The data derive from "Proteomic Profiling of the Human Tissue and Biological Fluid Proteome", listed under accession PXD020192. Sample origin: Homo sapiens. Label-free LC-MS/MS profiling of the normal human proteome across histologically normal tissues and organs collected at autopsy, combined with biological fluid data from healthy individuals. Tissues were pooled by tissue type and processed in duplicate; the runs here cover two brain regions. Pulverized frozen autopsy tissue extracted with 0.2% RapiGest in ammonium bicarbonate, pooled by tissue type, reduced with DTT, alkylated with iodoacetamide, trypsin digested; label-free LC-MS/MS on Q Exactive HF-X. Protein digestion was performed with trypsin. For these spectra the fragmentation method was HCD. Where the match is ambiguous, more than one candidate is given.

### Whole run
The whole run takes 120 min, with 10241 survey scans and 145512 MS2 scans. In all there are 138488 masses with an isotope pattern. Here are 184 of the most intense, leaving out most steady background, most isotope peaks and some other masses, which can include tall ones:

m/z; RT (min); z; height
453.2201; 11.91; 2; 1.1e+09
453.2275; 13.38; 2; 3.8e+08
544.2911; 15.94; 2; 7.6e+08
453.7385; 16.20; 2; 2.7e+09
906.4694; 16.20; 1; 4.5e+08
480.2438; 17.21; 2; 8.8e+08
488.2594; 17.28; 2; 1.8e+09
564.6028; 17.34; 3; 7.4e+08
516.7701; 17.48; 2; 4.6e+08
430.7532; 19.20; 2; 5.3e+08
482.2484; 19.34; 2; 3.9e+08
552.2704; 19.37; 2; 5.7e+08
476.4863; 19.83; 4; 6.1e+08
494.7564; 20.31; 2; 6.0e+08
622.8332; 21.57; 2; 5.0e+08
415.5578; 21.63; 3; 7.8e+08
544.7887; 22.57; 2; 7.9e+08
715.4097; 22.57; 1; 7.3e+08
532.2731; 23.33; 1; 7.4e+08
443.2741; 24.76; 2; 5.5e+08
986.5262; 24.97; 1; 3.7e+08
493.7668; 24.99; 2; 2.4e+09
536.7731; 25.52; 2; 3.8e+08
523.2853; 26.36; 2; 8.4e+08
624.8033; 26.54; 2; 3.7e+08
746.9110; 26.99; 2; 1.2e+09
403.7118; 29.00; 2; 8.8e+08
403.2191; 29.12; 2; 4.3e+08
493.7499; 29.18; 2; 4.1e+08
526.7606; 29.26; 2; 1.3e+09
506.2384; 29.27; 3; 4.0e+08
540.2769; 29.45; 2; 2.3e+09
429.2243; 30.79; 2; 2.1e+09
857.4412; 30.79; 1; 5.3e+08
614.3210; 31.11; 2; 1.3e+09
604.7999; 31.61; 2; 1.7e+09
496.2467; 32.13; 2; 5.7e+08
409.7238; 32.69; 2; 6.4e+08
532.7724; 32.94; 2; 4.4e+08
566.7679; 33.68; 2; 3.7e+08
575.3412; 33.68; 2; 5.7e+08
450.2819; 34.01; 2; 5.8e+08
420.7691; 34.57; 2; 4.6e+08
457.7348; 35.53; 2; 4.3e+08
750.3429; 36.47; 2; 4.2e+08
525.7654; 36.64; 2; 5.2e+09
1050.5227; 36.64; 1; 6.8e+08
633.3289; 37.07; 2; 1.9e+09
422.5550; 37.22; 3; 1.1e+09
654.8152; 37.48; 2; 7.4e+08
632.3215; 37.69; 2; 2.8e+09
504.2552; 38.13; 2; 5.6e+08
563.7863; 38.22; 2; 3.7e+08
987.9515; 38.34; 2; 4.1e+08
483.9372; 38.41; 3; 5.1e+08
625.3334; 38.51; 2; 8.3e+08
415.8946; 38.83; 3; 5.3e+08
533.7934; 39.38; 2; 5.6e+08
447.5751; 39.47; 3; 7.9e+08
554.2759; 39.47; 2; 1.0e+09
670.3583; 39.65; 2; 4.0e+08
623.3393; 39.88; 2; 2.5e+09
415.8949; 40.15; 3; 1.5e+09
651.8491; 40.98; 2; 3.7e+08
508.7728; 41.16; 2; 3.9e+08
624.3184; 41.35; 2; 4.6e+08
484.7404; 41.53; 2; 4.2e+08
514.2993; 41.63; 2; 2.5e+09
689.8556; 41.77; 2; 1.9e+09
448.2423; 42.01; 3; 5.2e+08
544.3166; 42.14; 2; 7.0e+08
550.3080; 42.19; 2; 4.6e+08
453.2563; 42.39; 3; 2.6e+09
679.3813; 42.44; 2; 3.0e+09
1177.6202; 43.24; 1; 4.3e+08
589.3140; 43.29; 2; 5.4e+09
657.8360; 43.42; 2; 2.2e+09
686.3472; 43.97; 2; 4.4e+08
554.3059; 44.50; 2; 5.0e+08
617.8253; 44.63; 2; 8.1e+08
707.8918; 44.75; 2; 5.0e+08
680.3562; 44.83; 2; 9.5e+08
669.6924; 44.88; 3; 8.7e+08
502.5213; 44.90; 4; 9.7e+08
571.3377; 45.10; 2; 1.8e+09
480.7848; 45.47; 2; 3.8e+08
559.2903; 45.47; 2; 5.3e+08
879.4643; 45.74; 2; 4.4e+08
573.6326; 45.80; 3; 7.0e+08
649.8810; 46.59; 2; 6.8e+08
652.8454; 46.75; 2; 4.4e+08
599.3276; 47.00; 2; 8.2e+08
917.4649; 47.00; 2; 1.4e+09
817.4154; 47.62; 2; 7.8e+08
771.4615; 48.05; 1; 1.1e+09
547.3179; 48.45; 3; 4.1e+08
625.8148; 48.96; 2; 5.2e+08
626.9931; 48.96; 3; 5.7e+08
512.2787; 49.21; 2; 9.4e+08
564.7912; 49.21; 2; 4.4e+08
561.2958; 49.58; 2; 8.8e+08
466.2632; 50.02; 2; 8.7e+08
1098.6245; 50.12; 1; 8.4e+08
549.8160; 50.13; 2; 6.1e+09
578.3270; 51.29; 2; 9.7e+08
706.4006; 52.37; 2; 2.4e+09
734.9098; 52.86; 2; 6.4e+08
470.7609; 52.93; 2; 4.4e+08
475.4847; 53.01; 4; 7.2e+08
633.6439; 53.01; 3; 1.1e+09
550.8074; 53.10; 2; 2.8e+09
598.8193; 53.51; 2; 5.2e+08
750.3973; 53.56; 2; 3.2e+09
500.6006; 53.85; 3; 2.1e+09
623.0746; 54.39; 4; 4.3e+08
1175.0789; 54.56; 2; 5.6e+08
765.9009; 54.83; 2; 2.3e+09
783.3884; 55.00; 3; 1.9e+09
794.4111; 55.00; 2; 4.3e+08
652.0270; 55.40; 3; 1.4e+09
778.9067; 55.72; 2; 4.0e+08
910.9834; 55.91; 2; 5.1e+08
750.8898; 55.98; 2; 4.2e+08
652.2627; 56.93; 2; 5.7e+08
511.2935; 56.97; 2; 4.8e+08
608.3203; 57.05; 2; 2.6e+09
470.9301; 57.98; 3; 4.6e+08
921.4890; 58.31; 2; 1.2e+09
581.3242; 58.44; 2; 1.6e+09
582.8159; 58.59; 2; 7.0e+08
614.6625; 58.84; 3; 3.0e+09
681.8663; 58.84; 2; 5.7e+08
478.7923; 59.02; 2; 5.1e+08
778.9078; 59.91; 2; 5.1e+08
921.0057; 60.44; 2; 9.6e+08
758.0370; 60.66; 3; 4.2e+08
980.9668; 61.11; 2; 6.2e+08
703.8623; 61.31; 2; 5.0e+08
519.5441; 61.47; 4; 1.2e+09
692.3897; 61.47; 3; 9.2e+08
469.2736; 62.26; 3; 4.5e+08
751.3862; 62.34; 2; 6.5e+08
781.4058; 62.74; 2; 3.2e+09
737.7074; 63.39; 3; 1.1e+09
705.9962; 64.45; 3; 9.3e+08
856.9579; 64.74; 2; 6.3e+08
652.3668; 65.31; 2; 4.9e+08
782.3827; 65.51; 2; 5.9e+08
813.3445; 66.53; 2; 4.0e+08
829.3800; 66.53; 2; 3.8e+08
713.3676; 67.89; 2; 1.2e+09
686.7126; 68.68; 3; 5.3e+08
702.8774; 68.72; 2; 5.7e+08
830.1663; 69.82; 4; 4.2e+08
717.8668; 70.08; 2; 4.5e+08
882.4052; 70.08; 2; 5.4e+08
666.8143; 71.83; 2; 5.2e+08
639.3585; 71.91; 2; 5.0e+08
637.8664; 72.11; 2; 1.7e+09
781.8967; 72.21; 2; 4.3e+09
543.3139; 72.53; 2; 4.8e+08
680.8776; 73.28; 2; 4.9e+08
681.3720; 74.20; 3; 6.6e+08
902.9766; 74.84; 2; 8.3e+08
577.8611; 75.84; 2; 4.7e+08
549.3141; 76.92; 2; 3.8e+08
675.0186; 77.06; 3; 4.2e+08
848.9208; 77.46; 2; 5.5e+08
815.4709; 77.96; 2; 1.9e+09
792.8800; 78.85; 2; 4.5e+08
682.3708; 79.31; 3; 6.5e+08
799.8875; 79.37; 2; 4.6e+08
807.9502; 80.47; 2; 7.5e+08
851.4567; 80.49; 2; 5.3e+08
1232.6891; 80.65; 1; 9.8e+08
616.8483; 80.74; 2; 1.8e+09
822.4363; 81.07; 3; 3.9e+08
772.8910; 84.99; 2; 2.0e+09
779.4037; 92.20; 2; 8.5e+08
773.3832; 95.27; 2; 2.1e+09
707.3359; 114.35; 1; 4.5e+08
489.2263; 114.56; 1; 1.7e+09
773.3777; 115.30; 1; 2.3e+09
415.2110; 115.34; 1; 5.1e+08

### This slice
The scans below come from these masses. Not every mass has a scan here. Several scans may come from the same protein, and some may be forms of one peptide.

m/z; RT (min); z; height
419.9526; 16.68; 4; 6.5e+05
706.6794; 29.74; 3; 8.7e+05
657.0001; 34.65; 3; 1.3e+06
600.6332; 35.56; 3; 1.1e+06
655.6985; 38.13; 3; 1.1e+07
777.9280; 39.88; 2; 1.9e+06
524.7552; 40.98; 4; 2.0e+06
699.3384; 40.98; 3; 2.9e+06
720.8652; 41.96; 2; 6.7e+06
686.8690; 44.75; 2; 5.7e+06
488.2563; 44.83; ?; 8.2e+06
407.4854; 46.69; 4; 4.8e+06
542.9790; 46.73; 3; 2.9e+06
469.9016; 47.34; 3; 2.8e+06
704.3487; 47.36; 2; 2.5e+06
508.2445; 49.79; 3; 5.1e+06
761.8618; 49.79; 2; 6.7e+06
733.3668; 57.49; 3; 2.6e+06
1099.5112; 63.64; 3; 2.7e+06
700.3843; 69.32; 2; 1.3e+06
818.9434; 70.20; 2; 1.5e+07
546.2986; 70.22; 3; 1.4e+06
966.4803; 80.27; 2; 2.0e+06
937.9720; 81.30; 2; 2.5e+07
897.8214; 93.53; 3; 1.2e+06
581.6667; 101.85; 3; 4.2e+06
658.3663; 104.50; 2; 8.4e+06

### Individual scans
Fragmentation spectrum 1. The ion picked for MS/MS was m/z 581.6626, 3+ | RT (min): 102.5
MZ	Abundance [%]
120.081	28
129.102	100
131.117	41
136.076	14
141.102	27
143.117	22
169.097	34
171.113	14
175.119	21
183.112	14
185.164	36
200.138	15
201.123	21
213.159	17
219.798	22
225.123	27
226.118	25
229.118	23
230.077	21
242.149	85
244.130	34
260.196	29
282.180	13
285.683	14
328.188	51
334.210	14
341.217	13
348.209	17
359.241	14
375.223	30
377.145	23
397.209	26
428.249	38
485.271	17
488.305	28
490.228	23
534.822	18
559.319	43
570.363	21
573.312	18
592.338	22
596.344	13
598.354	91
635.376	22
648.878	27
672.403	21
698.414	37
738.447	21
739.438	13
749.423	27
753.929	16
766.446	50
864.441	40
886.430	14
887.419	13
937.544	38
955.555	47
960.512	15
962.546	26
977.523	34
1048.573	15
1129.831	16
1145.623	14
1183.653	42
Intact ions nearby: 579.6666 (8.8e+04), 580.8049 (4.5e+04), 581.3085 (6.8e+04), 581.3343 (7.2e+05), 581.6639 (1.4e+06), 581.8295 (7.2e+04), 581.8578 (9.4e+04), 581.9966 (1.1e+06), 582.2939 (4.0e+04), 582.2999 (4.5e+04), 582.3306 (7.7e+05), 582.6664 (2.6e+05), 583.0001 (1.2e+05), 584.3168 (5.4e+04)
What it could be:
1. GLKEGIPALDNFLDKL	99%
Identified fragments:
260.196  y2 +KL
375.223  y3 +D
488.305  y4 +L
635.376  y5 +F
749.423  y6 +N
864.441  y7 +D
977.523  y8 +L
1048.573  y9 +A
1145.623  y10 +P
573.312  y10^2+
171.113  b2 +GL
428.249  b4 +KE
485.271  b5 +G
598.354  b6 +I
348.209  b7^2+ +P
766.446  b8 +A
960.512  y8-NH3
282.180  b3-NH3
141.102  b3-H2O^2+
143.117  a2
570.363  a6
738.447  a8
377.145  int. DNF
397.209  int. EGIP
490.228  int. LDNF
120.081  immonium F

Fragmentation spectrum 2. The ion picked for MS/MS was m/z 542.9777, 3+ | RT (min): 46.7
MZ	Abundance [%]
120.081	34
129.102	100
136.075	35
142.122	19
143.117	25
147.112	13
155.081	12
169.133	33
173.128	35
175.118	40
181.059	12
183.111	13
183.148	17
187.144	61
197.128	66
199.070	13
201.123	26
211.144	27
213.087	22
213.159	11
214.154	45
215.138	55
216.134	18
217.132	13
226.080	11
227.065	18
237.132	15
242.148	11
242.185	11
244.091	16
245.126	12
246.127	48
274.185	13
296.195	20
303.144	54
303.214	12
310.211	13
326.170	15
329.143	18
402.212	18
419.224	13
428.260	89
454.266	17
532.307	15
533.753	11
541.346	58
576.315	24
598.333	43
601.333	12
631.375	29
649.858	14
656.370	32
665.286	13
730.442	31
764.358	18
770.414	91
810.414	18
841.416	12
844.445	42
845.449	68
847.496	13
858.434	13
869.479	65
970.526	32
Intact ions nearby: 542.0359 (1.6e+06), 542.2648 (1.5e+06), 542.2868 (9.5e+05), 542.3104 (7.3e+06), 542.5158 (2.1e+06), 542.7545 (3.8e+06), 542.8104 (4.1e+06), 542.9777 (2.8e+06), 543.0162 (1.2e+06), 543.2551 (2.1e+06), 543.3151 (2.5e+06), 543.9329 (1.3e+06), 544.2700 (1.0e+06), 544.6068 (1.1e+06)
What it could be:
1. ISKPDLKPFTPEVR	90%
Identified fragments:
175.118  y1 +R
274.185  y2 +V
601.333  y5 +TPE
845.449  y7 +PF
649.858  y11^2+
201.123  b2 +IS
183.111  b2-H2O
173.128  a2
120.081  immonium F

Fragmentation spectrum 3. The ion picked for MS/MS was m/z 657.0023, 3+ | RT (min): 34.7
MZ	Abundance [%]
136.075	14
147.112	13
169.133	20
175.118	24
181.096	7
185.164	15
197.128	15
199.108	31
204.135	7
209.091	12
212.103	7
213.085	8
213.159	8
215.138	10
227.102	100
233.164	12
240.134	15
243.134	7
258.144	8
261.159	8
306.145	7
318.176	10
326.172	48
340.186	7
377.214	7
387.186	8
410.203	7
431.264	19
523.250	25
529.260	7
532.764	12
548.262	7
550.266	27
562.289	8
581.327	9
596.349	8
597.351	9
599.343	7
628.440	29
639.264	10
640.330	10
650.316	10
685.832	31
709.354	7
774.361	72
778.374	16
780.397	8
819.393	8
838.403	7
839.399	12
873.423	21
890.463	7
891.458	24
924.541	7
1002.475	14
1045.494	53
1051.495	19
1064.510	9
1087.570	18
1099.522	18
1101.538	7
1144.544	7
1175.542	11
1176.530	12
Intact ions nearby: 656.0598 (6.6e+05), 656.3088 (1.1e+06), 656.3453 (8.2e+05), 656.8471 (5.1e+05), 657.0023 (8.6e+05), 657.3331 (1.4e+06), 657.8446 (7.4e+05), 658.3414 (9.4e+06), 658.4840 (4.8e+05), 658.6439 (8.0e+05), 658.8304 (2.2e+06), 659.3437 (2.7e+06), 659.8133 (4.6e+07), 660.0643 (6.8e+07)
What it could be:
1. EKELVPEVPEEQGSKDR	99%
Identified fragments:
175.118  y1 +R
562.289  y5
819.393  y7 +EQ
410.203  y7^2+
1045.494  y9 +PE
523.250  y9^2+
1144.544  y10 +V
685.832  y12^2+ +PE
258.144  b2 +EK
387.186  b3 +E
599.343  b5 +LV
640.330  b11^2+
240.134  b2-H2O
581.327  b5-H2O
340.186  b6-NH3^2+
326.172  int. VPE

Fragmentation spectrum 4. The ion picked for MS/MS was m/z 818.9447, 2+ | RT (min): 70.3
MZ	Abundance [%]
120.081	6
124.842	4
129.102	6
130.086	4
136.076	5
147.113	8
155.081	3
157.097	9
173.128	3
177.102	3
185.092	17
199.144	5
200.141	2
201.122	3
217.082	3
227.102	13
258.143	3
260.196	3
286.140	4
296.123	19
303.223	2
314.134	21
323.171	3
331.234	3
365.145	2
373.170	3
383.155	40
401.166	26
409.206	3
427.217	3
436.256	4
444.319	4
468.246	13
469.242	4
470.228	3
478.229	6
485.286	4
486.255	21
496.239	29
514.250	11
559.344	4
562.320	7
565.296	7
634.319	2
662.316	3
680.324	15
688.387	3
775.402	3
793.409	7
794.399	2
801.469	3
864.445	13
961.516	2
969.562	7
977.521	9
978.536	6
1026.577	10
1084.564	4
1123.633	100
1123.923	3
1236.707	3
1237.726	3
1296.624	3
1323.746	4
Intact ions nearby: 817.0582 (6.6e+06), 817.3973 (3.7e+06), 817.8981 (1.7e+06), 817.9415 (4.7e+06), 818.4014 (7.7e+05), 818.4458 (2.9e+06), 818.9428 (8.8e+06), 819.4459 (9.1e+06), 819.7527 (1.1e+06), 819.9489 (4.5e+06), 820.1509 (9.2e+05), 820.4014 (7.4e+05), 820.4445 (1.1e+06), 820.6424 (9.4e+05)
What it could be:
1. SPESLPGPALEDIAIK	99%
Identified fragments:
147.113  y1 +K
260.196  y2 +I
331.234  y3 +A
444.319  y4 +I
559.344  y5 +D
688.387  y6 +E
801.469  y7 +L
969.562  y9 +PA
485.286  y9^2+
1026.577  y10 +G
1123.633  y11 +P
562.320  y11^2+
1236.707  y12 +L
1323.746  y13 +S
185.092  b2 +SP
314.134  b3 +E
401.166  b4 +S
514.250  b5 +L
129.102  y1-H2O
130.086  y1-NH3
296.123  b3-H2O
383.155  b4-H2O
496.239  b5-H2O
157.097  a2
286.140  a3
373.170  a4
486.255  a5
155.081  int. PG
173.128  int. SL-CO
201.122  int. SL
217.082  int. ES
227.102  int. PE
323.171  int. PGPA
427.217  int. PESL
436.256  int. PGPAL
565.296  int. PGPALE

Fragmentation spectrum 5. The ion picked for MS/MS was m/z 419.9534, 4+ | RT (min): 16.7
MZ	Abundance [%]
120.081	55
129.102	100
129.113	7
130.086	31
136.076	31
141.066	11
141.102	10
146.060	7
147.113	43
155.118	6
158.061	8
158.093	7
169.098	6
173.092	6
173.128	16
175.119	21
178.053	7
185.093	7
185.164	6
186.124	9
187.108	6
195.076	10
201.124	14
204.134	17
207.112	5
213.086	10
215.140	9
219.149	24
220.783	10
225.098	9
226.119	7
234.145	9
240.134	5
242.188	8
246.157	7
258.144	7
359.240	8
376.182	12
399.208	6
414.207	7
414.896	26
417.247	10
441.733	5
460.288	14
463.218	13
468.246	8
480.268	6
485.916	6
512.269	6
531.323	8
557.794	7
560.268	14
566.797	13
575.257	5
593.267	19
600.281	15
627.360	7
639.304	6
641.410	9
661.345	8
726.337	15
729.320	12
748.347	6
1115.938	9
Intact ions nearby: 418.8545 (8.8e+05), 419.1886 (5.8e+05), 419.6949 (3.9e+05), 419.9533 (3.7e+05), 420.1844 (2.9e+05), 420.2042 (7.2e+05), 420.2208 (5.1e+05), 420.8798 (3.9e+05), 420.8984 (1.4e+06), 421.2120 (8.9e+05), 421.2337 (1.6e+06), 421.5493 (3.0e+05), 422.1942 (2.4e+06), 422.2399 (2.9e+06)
What it could be:
1. KSPASSFSHSTPSGN[Deamidated]GK	90%
Identified fragments:
147.113  y1 +K
204.134  y2 +G
376.182  y4 +GN[Deamidated]
463.218  y5 +S
560.268  y6 +P
748.347  y8 +ST
129.102  y1-H2O
130.086  y1-NH3
186.124  y2-H2O
187.108  y2-NH3
120.081  immonium F

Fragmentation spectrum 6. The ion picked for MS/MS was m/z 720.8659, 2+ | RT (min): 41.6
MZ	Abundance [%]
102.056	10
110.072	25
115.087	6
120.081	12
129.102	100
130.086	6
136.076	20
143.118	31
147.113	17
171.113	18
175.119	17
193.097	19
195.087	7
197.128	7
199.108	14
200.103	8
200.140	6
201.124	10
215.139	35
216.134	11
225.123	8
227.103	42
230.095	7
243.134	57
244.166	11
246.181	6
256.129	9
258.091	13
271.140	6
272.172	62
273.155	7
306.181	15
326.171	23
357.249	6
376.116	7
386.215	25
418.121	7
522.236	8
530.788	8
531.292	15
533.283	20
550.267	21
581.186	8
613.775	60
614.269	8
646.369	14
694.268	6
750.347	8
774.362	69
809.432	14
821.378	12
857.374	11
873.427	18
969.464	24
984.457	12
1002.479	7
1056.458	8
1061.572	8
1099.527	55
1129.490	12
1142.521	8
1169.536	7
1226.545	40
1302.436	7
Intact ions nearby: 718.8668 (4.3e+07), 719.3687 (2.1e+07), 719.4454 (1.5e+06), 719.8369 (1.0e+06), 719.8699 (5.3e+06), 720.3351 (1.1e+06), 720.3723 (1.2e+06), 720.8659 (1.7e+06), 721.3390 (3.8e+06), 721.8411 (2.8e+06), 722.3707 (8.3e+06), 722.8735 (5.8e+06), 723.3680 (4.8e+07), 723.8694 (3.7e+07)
What it could be:
1. ELVPEVPEEQGSK	99%
Identified fragments:
147.113  y1 +K
774.362  y7
873.427  y8 +V
1002.479  y9 +E
1099.527  y10 +P
550.267  y10^2+
243.134  b2 +EL
129.102  y1-H2O
130.086  y1-NH3
216.134  y2-H2O
273.155  y3-H2O
984.457  y9-H2O
225.123  b2-H2O
102.056  a1
215.139  a2
326.171  int. VPE
Probably co-isolated: GIEGTYADLC[Carbamidomethyl]TNK (2+), giving b2 171.113, y4 522.236, y6 750.347, y7 821.378, y10 1142.521

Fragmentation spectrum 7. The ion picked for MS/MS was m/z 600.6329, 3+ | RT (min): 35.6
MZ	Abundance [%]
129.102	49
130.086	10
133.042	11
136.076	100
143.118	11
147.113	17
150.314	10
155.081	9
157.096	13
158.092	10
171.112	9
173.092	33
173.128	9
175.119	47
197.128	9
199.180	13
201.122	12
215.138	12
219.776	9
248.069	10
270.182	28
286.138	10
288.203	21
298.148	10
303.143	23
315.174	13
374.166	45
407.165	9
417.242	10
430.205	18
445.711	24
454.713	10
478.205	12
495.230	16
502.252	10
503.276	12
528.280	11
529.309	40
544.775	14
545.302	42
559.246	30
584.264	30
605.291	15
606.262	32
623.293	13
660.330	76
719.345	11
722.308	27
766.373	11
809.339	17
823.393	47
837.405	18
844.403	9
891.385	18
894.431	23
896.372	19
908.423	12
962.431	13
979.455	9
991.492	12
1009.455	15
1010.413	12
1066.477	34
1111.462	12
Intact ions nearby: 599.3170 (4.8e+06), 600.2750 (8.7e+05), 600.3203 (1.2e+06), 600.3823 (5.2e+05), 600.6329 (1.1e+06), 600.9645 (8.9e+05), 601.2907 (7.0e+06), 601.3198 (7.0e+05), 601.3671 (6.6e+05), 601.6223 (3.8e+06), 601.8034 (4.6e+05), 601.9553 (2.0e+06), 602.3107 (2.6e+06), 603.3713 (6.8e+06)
What it could be: not identified
Part of the spectrum fits: QASHAQLGDAYDQEIR (3+), giving y1 175.119, y2 288.203, y3 417.242, b5 495.230, y4 545.302, b6 623.293, y5 660.330, y6 823.393, y7 894.431, b9 908.423, b10 979.455, y8 1009.455, y9 1066.477

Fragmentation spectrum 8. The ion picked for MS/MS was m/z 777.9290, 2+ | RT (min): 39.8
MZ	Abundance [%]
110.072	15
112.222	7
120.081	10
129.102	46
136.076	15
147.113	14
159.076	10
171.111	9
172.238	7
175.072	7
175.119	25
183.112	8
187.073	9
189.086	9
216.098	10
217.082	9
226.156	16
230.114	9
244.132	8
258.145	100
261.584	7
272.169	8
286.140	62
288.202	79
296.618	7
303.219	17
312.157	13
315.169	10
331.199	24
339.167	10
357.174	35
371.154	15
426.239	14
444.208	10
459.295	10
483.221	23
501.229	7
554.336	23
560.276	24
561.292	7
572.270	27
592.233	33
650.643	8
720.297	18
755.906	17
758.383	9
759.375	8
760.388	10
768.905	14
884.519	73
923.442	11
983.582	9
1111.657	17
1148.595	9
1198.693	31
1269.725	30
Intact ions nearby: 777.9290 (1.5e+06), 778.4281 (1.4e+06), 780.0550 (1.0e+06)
What it could be:
1. [Carbamidomethyl]-DLASGAVPTNLKPSK	65%
2. D[Carbamidomethyl]LASGAVPTNLKPSK	5%
Identified fragments, assuming the first:
147.113  y1 +K
331.199  y3 +PS
459.295  y4 +K
884.519  y8
983.582  y9 +V
1111.657  y11 +GA
1198.693  y12 +S
1269.725  y13 +A
286.140  b2 +[Carbamidomethyl]-DL
357.174  b3 +A
444.208  b4 +S
501.229  b5 +G
572.270  b6 +A
129.102  y1-H2O
339.167  b3-H2O
483.221  b5-H2O
258.145  a2
159.076  int. AS
216.098  int. TN
226.156  int. KP
315.169  int. SGAV

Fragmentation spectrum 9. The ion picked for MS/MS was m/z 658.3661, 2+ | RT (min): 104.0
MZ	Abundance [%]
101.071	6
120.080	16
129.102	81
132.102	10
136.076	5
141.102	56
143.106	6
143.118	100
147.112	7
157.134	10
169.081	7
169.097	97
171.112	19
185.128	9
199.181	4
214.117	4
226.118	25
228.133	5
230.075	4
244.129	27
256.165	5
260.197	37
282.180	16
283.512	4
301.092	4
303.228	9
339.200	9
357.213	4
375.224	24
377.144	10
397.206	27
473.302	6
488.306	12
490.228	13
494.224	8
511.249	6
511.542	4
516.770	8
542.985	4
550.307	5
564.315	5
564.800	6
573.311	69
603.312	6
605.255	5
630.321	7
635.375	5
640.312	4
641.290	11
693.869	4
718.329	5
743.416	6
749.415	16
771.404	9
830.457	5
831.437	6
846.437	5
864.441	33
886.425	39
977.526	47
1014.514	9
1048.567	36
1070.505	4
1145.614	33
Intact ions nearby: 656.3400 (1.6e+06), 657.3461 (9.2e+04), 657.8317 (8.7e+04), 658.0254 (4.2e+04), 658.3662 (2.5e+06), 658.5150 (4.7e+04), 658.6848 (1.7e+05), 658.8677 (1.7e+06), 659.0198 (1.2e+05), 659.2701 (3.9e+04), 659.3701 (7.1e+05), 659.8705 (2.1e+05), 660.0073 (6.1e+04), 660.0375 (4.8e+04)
Relative to scan 1, the neutral mass is about 427.25 Da lighter. The peaks in common include that scan's y4, y5, y6, y7, y8, y9, y10 and y10^2+. Shifted by that mass: that scan's b8 to 339.200 (b4 here).
What it could be:
1. GIPALDNFLDKL	99%
Identified fragments:
132.102  y1 +L
260.197  y2 +K
375.224  y3 +D
488.306  y4 +L
635.375  y5 +F
749.415  y6 +N
864.441  y7 +D
977.526  y8 +L
1048.567  y9 +A
1145.614  y10 +P
573.311  y10^2+
171.112  b2 +GI
339.200  b4 +PA
357.213  y3-H2O
846.437  y7-H2O
564.800  y10-NH3^2+
143.118  a2
141.102  int. PA-CO
157.134  int. AL-CO
169.097  int. PA
185.128  int. AL
230.075  int. DN
244.129  int. DK
282.180  int. IPA
377.144  int. DNF
397.206  int. PALD
490.228  int. LDNF
511.249  int. PALDN
120.080  immonium F

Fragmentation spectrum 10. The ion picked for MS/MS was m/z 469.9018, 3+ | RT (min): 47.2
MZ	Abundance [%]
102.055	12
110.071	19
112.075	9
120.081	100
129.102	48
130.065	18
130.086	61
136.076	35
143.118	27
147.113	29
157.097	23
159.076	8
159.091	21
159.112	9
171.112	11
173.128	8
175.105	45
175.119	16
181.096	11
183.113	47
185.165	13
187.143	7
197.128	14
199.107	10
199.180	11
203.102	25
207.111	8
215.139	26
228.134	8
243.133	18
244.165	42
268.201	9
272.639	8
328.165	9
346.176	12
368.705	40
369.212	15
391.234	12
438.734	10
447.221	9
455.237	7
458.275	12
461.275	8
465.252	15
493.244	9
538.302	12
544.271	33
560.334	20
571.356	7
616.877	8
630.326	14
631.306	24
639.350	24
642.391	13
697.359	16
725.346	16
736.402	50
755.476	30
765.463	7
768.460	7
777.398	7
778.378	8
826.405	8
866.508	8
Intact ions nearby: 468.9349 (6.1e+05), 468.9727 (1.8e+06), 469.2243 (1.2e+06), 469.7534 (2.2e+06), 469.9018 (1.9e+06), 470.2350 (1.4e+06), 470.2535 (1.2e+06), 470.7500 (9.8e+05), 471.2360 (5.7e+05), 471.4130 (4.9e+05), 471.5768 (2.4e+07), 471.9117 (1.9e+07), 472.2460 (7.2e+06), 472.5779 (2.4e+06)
What it could be:
1. KDISWFSPNGEK	85%
Identified fragments:
147.113  y1 +K
447.221  y4 +NGE
544.271  y5 +P
272.639  y5^2+
631.306  y6 +S
778.378  y7 +F
630.326  b5
777.398  b6 +F
129.102  y1-H2O
130.086  y1-NH3
102.055  immonium E
120.081  immonium F
159.091  immonium W

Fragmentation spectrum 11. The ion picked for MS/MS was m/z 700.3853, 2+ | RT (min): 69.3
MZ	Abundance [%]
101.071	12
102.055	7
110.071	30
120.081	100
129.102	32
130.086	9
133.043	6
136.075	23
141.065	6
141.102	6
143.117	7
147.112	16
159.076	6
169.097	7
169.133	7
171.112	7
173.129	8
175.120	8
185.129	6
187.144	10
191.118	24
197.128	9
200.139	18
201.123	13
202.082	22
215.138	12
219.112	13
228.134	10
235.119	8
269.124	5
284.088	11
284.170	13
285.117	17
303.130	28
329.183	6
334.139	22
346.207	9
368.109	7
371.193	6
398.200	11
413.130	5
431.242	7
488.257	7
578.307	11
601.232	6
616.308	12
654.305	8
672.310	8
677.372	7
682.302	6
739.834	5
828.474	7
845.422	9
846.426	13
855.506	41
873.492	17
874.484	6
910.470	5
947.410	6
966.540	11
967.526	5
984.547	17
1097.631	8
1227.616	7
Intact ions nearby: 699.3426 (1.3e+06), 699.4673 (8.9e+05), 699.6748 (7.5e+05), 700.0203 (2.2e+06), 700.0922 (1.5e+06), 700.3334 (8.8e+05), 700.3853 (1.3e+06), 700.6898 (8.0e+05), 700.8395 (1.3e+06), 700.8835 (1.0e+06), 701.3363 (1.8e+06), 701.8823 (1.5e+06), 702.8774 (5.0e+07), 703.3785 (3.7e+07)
What it could be:
1. SNTIEPLTLFHK	99%
Identified fragments:
147.112  y1 +K
284.170  y2 +H
431.242  y3 +F
855.506  y7
984.547  y8 +E
1097.631  y9 +I
202.082  b2 +SN
303.130  b3 +T
129.102  y1-H2O
130.086  y1-NH3
966.540  y8-H2O
967.526  y8-NH3
285.117  b3-H2O
398.200  b4-H2O
187.144  int. TI-CO
197.128  int. TI-H2O
215.138  int. TI
329.183  int. NTI
102.055  immonium E
110.071  immonium H
120.081  immonium F

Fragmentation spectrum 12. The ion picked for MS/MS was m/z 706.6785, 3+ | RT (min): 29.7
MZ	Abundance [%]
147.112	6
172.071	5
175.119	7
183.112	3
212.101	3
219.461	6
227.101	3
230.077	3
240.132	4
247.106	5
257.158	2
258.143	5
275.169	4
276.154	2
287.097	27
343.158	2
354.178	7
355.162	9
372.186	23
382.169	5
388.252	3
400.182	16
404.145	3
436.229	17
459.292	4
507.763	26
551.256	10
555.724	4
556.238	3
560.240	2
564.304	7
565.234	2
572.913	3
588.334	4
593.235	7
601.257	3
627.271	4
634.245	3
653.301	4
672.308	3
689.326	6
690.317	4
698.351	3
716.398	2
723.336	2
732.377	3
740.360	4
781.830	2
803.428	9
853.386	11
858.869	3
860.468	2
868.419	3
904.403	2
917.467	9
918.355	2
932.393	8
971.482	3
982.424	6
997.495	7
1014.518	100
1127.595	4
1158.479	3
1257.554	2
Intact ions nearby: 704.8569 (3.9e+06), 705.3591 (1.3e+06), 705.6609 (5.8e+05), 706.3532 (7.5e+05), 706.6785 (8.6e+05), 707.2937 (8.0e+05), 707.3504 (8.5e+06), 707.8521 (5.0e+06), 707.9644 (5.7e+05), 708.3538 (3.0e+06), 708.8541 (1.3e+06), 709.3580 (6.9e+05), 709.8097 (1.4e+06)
What it could be:
1. TEAREESEPEVKEDVIEK via the M+1 peak	85%
Identified fragments:
147.112  y1 +K
276.154  y2 +E
732.377  y6
860.468  y7 +K
932.393  b8
1158.479  b10 +PE
1257.554  b11 +V
258.143  y2-H2O
904.403  a8

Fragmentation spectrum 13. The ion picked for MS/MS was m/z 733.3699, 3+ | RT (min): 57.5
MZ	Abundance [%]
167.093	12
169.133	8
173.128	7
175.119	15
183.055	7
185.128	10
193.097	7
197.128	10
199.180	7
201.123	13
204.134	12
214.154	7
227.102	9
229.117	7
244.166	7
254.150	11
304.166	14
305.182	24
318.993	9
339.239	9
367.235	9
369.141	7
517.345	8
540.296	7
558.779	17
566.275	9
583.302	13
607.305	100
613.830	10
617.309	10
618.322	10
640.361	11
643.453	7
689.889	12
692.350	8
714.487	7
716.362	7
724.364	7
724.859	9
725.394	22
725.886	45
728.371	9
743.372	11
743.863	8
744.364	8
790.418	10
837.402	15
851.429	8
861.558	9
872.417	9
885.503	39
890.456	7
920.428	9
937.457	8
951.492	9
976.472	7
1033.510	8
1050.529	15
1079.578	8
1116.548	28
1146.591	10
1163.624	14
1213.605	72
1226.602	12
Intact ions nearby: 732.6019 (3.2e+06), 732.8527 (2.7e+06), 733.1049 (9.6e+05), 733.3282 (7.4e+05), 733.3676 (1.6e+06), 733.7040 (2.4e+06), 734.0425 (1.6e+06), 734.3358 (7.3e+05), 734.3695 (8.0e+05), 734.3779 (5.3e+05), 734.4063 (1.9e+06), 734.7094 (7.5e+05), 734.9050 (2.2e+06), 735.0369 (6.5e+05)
What it could be:
1. W[Dioxidation]LAESPVGLPPEEEDKLTR	35%
Identified fragments:
175.119  y1 +R
517.345  y4 +KLT
890.456  y7 +EED
1116.548  y9 +PE
558.779  y9^2+
1213.605  y10 +P
607.305  y10^2+
790.418  y14^2+
872.417  b8
304.166  a2
254.150  int. PVG
367.235  int. PVGL

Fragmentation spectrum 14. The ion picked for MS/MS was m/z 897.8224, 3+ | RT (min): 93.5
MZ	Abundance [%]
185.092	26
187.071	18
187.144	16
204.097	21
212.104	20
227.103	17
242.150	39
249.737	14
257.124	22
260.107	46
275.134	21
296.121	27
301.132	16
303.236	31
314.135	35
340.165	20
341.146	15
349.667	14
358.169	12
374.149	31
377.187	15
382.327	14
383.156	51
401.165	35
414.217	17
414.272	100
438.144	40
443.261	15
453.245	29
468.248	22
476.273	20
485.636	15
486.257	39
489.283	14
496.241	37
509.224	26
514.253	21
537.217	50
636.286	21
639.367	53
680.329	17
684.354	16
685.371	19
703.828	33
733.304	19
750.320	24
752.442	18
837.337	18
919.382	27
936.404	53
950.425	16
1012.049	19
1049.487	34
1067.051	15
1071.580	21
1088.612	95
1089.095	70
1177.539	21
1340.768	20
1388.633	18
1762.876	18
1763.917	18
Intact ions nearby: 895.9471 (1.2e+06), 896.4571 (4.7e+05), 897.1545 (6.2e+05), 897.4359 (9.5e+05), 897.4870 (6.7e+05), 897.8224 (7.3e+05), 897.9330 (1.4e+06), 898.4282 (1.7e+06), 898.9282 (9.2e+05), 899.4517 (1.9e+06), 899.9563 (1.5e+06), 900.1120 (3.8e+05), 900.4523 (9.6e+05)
What it could be:
1. SPESLPGPALEDIAIKWEDKVPGLK via the M+2 peak	90%
Identified fragments:
414.272  y4
443.261  y8^2+
1071.580  y9 +W
1088.612  y20^2+
185.092  b2 +SP
314.135  b3 +E
401.165  b4 +S
514.253  b5 +L
296.121  b3-H2O
383.156  b4-H2O
496.241  b5-H2O
486.257  a5

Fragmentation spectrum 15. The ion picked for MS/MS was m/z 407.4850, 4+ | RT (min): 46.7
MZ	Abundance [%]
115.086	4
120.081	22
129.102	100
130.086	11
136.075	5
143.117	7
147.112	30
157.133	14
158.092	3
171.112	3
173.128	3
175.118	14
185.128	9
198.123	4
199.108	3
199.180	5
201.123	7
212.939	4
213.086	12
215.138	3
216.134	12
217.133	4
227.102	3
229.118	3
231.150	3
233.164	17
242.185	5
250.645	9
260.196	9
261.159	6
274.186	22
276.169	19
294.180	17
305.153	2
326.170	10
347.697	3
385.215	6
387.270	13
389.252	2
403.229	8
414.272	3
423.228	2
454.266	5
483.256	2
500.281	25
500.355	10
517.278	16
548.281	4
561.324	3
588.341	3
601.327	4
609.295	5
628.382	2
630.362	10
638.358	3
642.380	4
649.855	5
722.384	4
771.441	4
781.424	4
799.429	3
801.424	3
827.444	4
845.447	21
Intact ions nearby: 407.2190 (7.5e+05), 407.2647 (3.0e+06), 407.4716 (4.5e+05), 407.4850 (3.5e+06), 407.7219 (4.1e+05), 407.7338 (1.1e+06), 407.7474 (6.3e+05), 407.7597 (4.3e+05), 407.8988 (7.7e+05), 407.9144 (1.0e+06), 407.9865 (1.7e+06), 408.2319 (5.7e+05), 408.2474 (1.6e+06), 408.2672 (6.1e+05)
Same neutral mass as scan 2, in a different charge state and at about the same time. The peaks in common include that scan's b2, y1, y2, y5, y7 and y11^2+.
What it could be:
1. ISKPDLKPFTPEVR	99%
Identified fragments:
175.118  y1 +R
274.186  y2 +V
403.229  y3 +E
500.281  y4 +P
250.645  y4^2+
601.327  y5 +T
845.447  y7 +PF
423.228  y7^2+
649.855  y11^2+
201.123  b2 +IS
158.092  y1-NH3
385.215  y3-H2O
483.256  y4-NH3
827.444  y7-H2O
173.128  a2
326.170  int. PDL
454.266  int. KPDL
120.081  immonium F
Probably co-isolated: HKDIDILIVR (3+), giving y3 387.270, y4 500.355, b5 609.295, b6 722.384

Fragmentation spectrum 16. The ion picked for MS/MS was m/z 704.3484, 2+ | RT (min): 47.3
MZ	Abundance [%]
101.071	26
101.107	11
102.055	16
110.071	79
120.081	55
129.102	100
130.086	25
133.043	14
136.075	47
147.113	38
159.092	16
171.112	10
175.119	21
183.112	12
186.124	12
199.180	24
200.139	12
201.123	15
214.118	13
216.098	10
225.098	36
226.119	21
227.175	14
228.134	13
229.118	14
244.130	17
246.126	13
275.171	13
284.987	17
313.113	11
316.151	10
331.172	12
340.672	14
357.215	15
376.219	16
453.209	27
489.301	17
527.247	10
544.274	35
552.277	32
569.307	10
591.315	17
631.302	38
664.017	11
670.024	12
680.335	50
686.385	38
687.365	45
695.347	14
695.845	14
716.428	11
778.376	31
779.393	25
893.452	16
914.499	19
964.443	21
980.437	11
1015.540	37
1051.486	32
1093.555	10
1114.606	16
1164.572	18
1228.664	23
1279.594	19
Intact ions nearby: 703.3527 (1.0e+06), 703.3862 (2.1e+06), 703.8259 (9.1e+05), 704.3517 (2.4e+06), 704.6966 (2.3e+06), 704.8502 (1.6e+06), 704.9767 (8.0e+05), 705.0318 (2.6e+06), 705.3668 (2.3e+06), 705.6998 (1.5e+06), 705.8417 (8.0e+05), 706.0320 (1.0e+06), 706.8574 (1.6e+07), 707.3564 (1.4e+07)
Same neutral mass as scan 10, at another charge and at about the same time. The peaks in common include scan 10's y1, y5, y6 and y7.
What it could be:
1. KDISWFSPNGEK	99%
Identified fragments:
147.113  y1 +K
544.274  y5
631.302  y6 +S
316.151  y6^2+
778.376  y7 +F
964.443  y8 +W
1051.486  y9 +S
1164.572  y10 +I
1279.594  y11 +D
244.130  b2 +KD
357.215  b3 +I
129.102  y1-H2O
130.086  y1-NH3
527.247  y5-NH3
226.119  b2-H2O
101.107  a1
695.347  precursor-H2O^2+
695.845  precursor-NH3^2+
102.055  immonium E
120.081  immonium F
159.092  immonium W

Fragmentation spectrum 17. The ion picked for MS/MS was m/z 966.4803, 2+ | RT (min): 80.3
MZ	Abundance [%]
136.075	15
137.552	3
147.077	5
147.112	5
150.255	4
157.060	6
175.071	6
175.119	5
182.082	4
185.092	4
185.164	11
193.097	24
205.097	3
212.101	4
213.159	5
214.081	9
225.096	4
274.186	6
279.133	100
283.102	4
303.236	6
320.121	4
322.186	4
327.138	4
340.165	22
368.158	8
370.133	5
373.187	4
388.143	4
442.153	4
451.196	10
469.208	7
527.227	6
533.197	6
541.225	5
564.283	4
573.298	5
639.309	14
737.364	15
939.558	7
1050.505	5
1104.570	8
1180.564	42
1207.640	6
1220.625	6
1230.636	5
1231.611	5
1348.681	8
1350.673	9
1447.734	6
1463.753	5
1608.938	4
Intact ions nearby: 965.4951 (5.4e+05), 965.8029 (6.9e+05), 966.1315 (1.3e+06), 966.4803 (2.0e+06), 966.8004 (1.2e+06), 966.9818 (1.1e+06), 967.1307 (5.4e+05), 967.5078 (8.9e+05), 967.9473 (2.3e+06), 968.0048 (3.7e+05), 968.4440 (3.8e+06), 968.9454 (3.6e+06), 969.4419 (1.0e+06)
What it could be:
1. [Carbamidomethyl]-YFTLGLPTGSTPLGC[Carbamidomethyl]YK	75%
Identified fragments:
147.112  y1 +K
527.227  y4 +GC[Carbamidomethyl]Y
737.364  y6 +PL
1180.564  y11
1350.673  y13 +GL
1463.753  y14 +L
368.158  b2 +[Carbamidomethyl]-YF
469.208  b3 +T
639.309  b5 +LG
451.196  b3-H2O
564.283  b4-H2O
193.097  a1
340.165  a2
136.075  immonium Y

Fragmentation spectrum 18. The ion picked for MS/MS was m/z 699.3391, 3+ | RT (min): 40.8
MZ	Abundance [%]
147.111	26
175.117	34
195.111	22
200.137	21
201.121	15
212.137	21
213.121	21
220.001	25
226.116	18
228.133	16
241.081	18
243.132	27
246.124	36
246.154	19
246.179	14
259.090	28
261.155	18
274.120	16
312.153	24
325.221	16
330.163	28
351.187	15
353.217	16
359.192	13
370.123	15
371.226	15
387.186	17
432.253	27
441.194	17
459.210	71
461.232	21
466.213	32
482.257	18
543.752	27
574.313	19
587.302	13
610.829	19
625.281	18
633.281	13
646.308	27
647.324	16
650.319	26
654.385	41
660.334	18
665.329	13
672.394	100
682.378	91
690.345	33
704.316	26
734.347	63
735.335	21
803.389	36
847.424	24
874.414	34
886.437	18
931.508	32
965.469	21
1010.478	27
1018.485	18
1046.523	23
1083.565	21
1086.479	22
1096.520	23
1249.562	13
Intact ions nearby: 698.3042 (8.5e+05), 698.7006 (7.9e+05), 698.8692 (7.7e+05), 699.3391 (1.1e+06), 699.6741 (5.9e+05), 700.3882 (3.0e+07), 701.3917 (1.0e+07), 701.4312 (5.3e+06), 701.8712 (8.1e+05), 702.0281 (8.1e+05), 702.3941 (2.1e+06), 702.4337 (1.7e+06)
What it could be:
1. [Carbamidomethyl]-KVDKNDEAEYIC[Carbamidomethyl]IAENK	25%
2. K[Carbamidomethyl]VDKNDEAEYIC[Carbamidomethyl]IAENK	15%
3. KVDK[Carbamidomethyl]NDEAEYIC[Carbamidomethyl]IAENK	10%
Identified fragments, assuming the first:
147.111  y1 +K
261.155  y2 +N
461.232  y4 +AE
574.313  y5 +I
734.347  y6 +C[Carbamidomethyl]
847.424  y7 +I
1010.478  y8 +Y
886.437  b7
1086.479  b9 +AE
543.752  b9^2+
1249.562  b10 +Y
625.281  b10^2+

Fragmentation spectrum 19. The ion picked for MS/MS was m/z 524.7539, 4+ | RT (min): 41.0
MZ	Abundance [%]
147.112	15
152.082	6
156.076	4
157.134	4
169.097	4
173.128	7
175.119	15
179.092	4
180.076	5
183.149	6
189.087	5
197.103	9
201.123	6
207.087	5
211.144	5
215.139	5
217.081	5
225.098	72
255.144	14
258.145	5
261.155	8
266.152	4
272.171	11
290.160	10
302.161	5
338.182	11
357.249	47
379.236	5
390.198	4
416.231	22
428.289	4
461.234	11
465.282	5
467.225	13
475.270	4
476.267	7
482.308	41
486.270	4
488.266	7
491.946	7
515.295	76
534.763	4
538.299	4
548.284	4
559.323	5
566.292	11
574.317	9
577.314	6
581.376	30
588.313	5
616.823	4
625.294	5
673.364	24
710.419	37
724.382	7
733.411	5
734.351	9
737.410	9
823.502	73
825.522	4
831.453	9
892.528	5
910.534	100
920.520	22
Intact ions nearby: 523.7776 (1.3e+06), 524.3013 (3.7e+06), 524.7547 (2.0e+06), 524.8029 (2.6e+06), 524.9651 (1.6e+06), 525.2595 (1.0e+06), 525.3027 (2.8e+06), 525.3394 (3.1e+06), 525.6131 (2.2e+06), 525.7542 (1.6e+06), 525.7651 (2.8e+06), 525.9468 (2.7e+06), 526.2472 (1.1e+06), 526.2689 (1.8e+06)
What it could be:
1. [Carbamidomethyl]-KVDKNDEAEYIC[Carbamidomethyl]IAENK	35%
Identified fragments:
147.112  y1 +K
261.155  y2 +N
390.198  y3 +E
461.234  y4 +A
574.317  y5 +I
734.351  y6 +C[Carbamidomethyl]
625.294  b10^2+

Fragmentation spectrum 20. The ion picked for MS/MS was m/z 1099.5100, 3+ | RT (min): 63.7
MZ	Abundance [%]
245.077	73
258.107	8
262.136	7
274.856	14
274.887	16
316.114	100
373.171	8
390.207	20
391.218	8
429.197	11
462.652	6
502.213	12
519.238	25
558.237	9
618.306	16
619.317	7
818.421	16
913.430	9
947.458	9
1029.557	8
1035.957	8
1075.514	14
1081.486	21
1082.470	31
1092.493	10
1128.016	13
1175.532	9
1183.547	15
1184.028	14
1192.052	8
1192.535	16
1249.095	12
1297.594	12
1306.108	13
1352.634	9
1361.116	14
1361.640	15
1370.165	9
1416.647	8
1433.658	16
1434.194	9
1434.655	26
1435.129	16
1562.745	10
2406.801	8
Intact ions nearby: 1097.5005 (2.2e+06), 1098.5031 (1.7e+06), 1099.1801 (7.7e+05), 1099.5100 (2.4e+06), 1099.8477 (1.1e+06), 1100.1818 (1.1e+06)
What it could be:
1. DEALEQNIQ[Deamidated]ALEENHQTQEQESLVQEDK	85%
2. DEALEQN[Deamidated]IQALEENHQTQEQESLVQEDK	10%
Identified fragments, assuming the first:
262.136  y2 +DK
519.238  y4 +QE
618.306  y5 +V
818.421  y7 +SL
947.458  y8 +E
1075.514  y9 +Q
1433.658  y12 +TQE
1035.957  y17^2+
1092.493  y18^2+ +L
1128.016  y19^2+ +A
1192.535  y20^2+ +Q[Deamidated]
1249.095  y21^2+ +I
1306.108  y22^2+ +N
1370.165  y23^2+ +Q
1434.655  y24^2+ +E
245.077  b2 +DE
316.114  b3 +A
429.197  b4 +L
558.237  b5 +E
913.430  b8 +QNI
1175.532  b20^2+
373.171  y3-H2O
502.213  y4-NH3
1416.647  y12-NH3
1183.547  y20-H2O^2+
1184.028  y20-NH3^2+
1297.594  y22-NH3^2+
1361.116  y23-H2O^2+
1361.640  y23-NH3^2+
258.107  int. EQ

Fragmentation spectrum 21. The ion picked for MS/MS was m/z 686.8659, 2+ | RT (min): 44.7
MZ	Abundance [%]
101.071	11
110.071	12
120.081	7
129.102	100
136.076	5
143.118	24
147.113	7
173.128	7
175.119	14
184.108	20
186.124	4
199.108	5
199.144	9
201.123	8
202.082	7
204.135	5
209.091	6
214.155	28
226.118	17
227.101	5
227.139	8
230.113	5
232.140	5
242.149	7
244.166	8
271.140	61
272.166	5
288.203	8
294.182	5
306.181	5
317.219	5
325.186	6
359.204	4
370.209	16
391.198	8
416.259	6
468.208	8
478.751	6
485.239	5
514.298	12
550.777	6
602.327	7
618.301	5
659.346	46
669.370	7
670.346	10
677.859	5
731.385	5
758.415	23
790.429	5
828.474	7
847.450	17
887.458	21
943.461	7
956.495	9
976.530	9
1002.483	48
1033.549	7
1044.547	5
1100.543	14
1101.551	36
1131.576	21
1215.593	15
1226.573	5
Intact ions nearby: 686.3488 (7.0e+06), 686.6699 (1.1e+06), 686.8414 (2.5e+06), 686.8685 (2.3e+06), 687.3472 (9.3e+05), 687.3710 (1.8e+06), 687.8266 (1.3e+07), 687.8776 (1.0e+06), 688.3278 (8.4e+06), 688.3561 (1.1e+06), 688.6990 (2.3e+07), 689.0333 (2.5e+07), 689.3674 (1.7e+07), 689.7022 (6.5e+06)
What it could be:
1. [Carbamidomethyl]-ALSSEWKPEIR	70%
Identified fragments:
175.119  y1 +R
288.203  y2 +I
514.298  y4 +PE
828.474  y6 +WK
1044.547  y8 +SE
1131.576  y9 +S
242.149  b2 +[Carbamidomethyl]-AL
101.071  a1
214.155  a2
677.859  precursor-H2O^2+

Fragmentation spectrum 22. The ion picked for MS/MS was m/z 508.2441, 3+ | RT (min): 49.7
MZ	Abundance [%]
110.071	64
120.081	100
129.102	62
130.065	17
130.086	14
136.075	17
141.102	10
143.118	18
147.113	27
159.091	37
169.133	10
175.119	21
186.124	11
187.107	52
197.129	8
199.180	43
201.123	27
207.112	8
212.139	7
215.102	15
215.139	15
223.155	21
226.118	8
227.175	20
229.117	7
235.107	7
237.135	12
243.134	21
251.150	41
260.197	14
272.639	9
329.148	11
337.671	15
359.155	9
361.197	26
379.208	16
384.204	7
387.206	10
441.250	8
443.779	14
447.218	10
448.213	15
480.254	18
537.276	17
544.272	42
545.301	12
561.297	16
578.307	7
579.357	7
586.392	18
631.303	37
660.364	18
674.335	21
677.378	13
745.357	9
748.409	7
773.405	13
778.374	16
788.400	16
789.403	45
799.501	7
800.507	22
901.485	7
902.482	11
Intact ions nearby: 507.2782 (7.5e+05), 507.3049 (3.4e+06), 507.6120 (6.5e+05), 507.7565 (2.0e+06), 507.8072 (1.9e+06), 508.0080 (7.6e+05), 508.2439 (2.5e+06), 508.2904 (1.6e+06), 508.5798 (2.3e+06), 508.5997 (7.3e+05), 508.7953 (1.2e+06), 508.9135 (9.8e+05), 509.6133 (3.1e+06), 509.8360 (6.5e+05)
Compared with scan 10, this peptide measures about 115.03 Da heavier. The peaks in common include that scan's y1, y4, y5, y5^2+, y6 and y7. Moved by the same mass: scan 10's b5 to 745.357 (b6 here).
What it could be:
1. DKDISWFSPNGEK	99%
Identified fragments:
147.113  y1 +K
447.218  y4 +NGE
544.272  y5 +P
272.639  y5^2+
631.303  y6 +S
778.374  y7 +F
359.155  b3 +DKD
745.357  b6 +ISW
129.102  y1-H2O
130.086  y1-NH3
226.118  b2-H2O
120.081  immonium F
159.091  immonium W

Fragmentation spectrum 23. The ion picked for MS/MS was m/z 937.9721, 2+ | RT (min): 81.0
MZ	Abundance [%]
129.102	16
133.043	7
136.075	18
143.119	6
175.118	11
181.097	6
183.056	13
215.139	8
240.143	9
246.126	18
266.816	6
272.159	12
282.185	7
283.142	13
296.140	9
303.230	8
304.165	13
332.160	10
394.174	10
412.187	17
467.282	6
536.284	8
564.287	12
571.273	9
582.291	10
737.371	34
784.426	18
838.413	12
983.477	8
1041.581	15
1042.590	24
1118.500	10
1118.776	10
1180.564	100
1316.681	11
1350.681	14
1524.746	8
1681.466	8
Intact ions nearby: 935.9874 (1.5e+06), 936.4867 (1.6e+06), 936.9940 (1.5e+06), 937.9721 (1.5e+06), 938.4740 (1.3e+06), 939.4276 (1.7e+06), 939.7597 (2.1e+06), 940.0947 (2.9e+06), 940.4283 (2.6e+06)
What it could be:
1. YFTLGLPTGSTPLGC[Carbamidomethyl]YK	90%
Identified fragments:
737.371  y6
838.413  y7 +T
1180.564  y11
1350.681  y13 +GL
412.187  b3 +YFT
582.291  b5 +LG
129.102  y1-H2O
394.174  b3-H2O
564.287  b5-H2O
283.142  a2
215.139  int. TL
272.159  int. TLG
133.043  immonium C(cam)
136.075  immonium Y

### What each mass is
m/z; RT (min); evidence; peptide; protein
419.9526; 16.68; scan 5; KSPASSFSHSTPSGN[Deamidated]GK; MAP1A
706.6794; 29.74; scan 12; TEAREESEPEVKEDVIEK via the M+1 peak; MAP1A
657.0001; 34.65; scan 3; EKELVPEVPEEQGSKDR; MAP1A
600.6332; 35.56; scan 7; unknown; -
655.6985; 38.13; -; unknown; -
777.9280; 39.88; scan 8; [Carbamidomethyl]-DLASGAVPTNLKPSK (uncertain); MAP1A, if the peptide is right
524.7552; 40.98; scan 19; [Carbamidomethyl]-KVDKNDEAEYIC[Carbamidomethyl]IAENK (only a guess); NCAM1, if the peptide is right
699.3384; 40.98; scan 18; [Carbamidomethyl]-KVDKNDEAEYIC[Carbamidomethyl]IAENK (only a guess); NCAM1, if the peptide is right
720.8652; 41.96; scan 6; ELVPEVPEEQGSK; MAP1A
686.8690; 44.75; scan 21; [Carbamidomethyl]-ALSSEWKPEIR (uncertain); NCAM1, if the peptide is right
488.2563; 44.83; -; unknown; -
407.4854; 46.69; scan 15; ISKPDLKPFTPEVR; MAP1A
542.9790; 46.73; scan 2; ISKPDLKPFTPEVR; MAP1A
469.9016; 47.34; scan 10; KDISWFSPNGEK; NCAM1
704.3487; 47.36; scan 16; KDISWFSPNGEK; NCAM1
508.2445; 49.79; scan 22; DKDISWFSPNGEK; NCAM1
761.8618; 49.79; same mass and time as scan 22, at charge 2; DKDISWFSPNGEK; NCAM1
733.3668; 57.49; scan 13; W[Dioxidation]LAESPVGLPPEEEDKLTR (only a guess); MAP1A, if the peptide is right
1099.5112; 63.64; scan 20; DEALEQNIQ[Deamidated]ALEENHQTQEQESLVQEDK (site uncertain); MAP1A
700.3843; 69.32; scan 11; SNTIEPLTLFHK; MAP1A
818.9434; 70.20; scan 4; SPESLPGPALEDIAIK; MAP1A
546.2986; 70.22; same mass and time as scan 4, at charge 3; SPESLPGPALEDIAIK; MAP1A
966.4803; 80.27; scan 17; [Carbamidomethyl]-YFTLGLPTGSTPLGC[Carbamidomethyl]YK (uncertain); GNPDA1 (or a close relative), if the peptide is right
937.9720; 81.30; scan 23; YFTLGLPTGSTPLGC[Carbamidomethyl]YK; GNPDA1 (or a close relative)
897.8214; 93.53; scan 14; SPESLPGPALEDIAIKWEDKVPGLK via the M+2 peak; MAP1A
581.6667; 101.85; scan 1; GLKEGIPALDNFLDKL; EEF2
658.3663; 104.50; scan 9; GIPALDNFLDKL; EEF2

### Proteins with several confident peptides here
- Scans 1 and 9: 2 peptides of Elongation factor 2 (EEF2, P13639). These scans cover residues 843-858 of its 858 residues.
- Scans 2, 3, 4, 5, 6, 11, 12, 14, 15 and 20: 9 peptides of Microtubule-associated protein 1A (MAP1A, P78559). These scans cover residues 181-192, 459-472, 592-608, 638-655, 1287-1303, 1326-1350 and 1562-1589 of its 2803 residues. Scans 8 and 13 may belong here too.
- Scans 10, 16 and 22: 2 peptides of Neural cell adhesion molecule 1 (NCAM1, P13591). These scans cover residues 49-61 of its 858 residues. Scans 18, 19 and 21 may belong here too.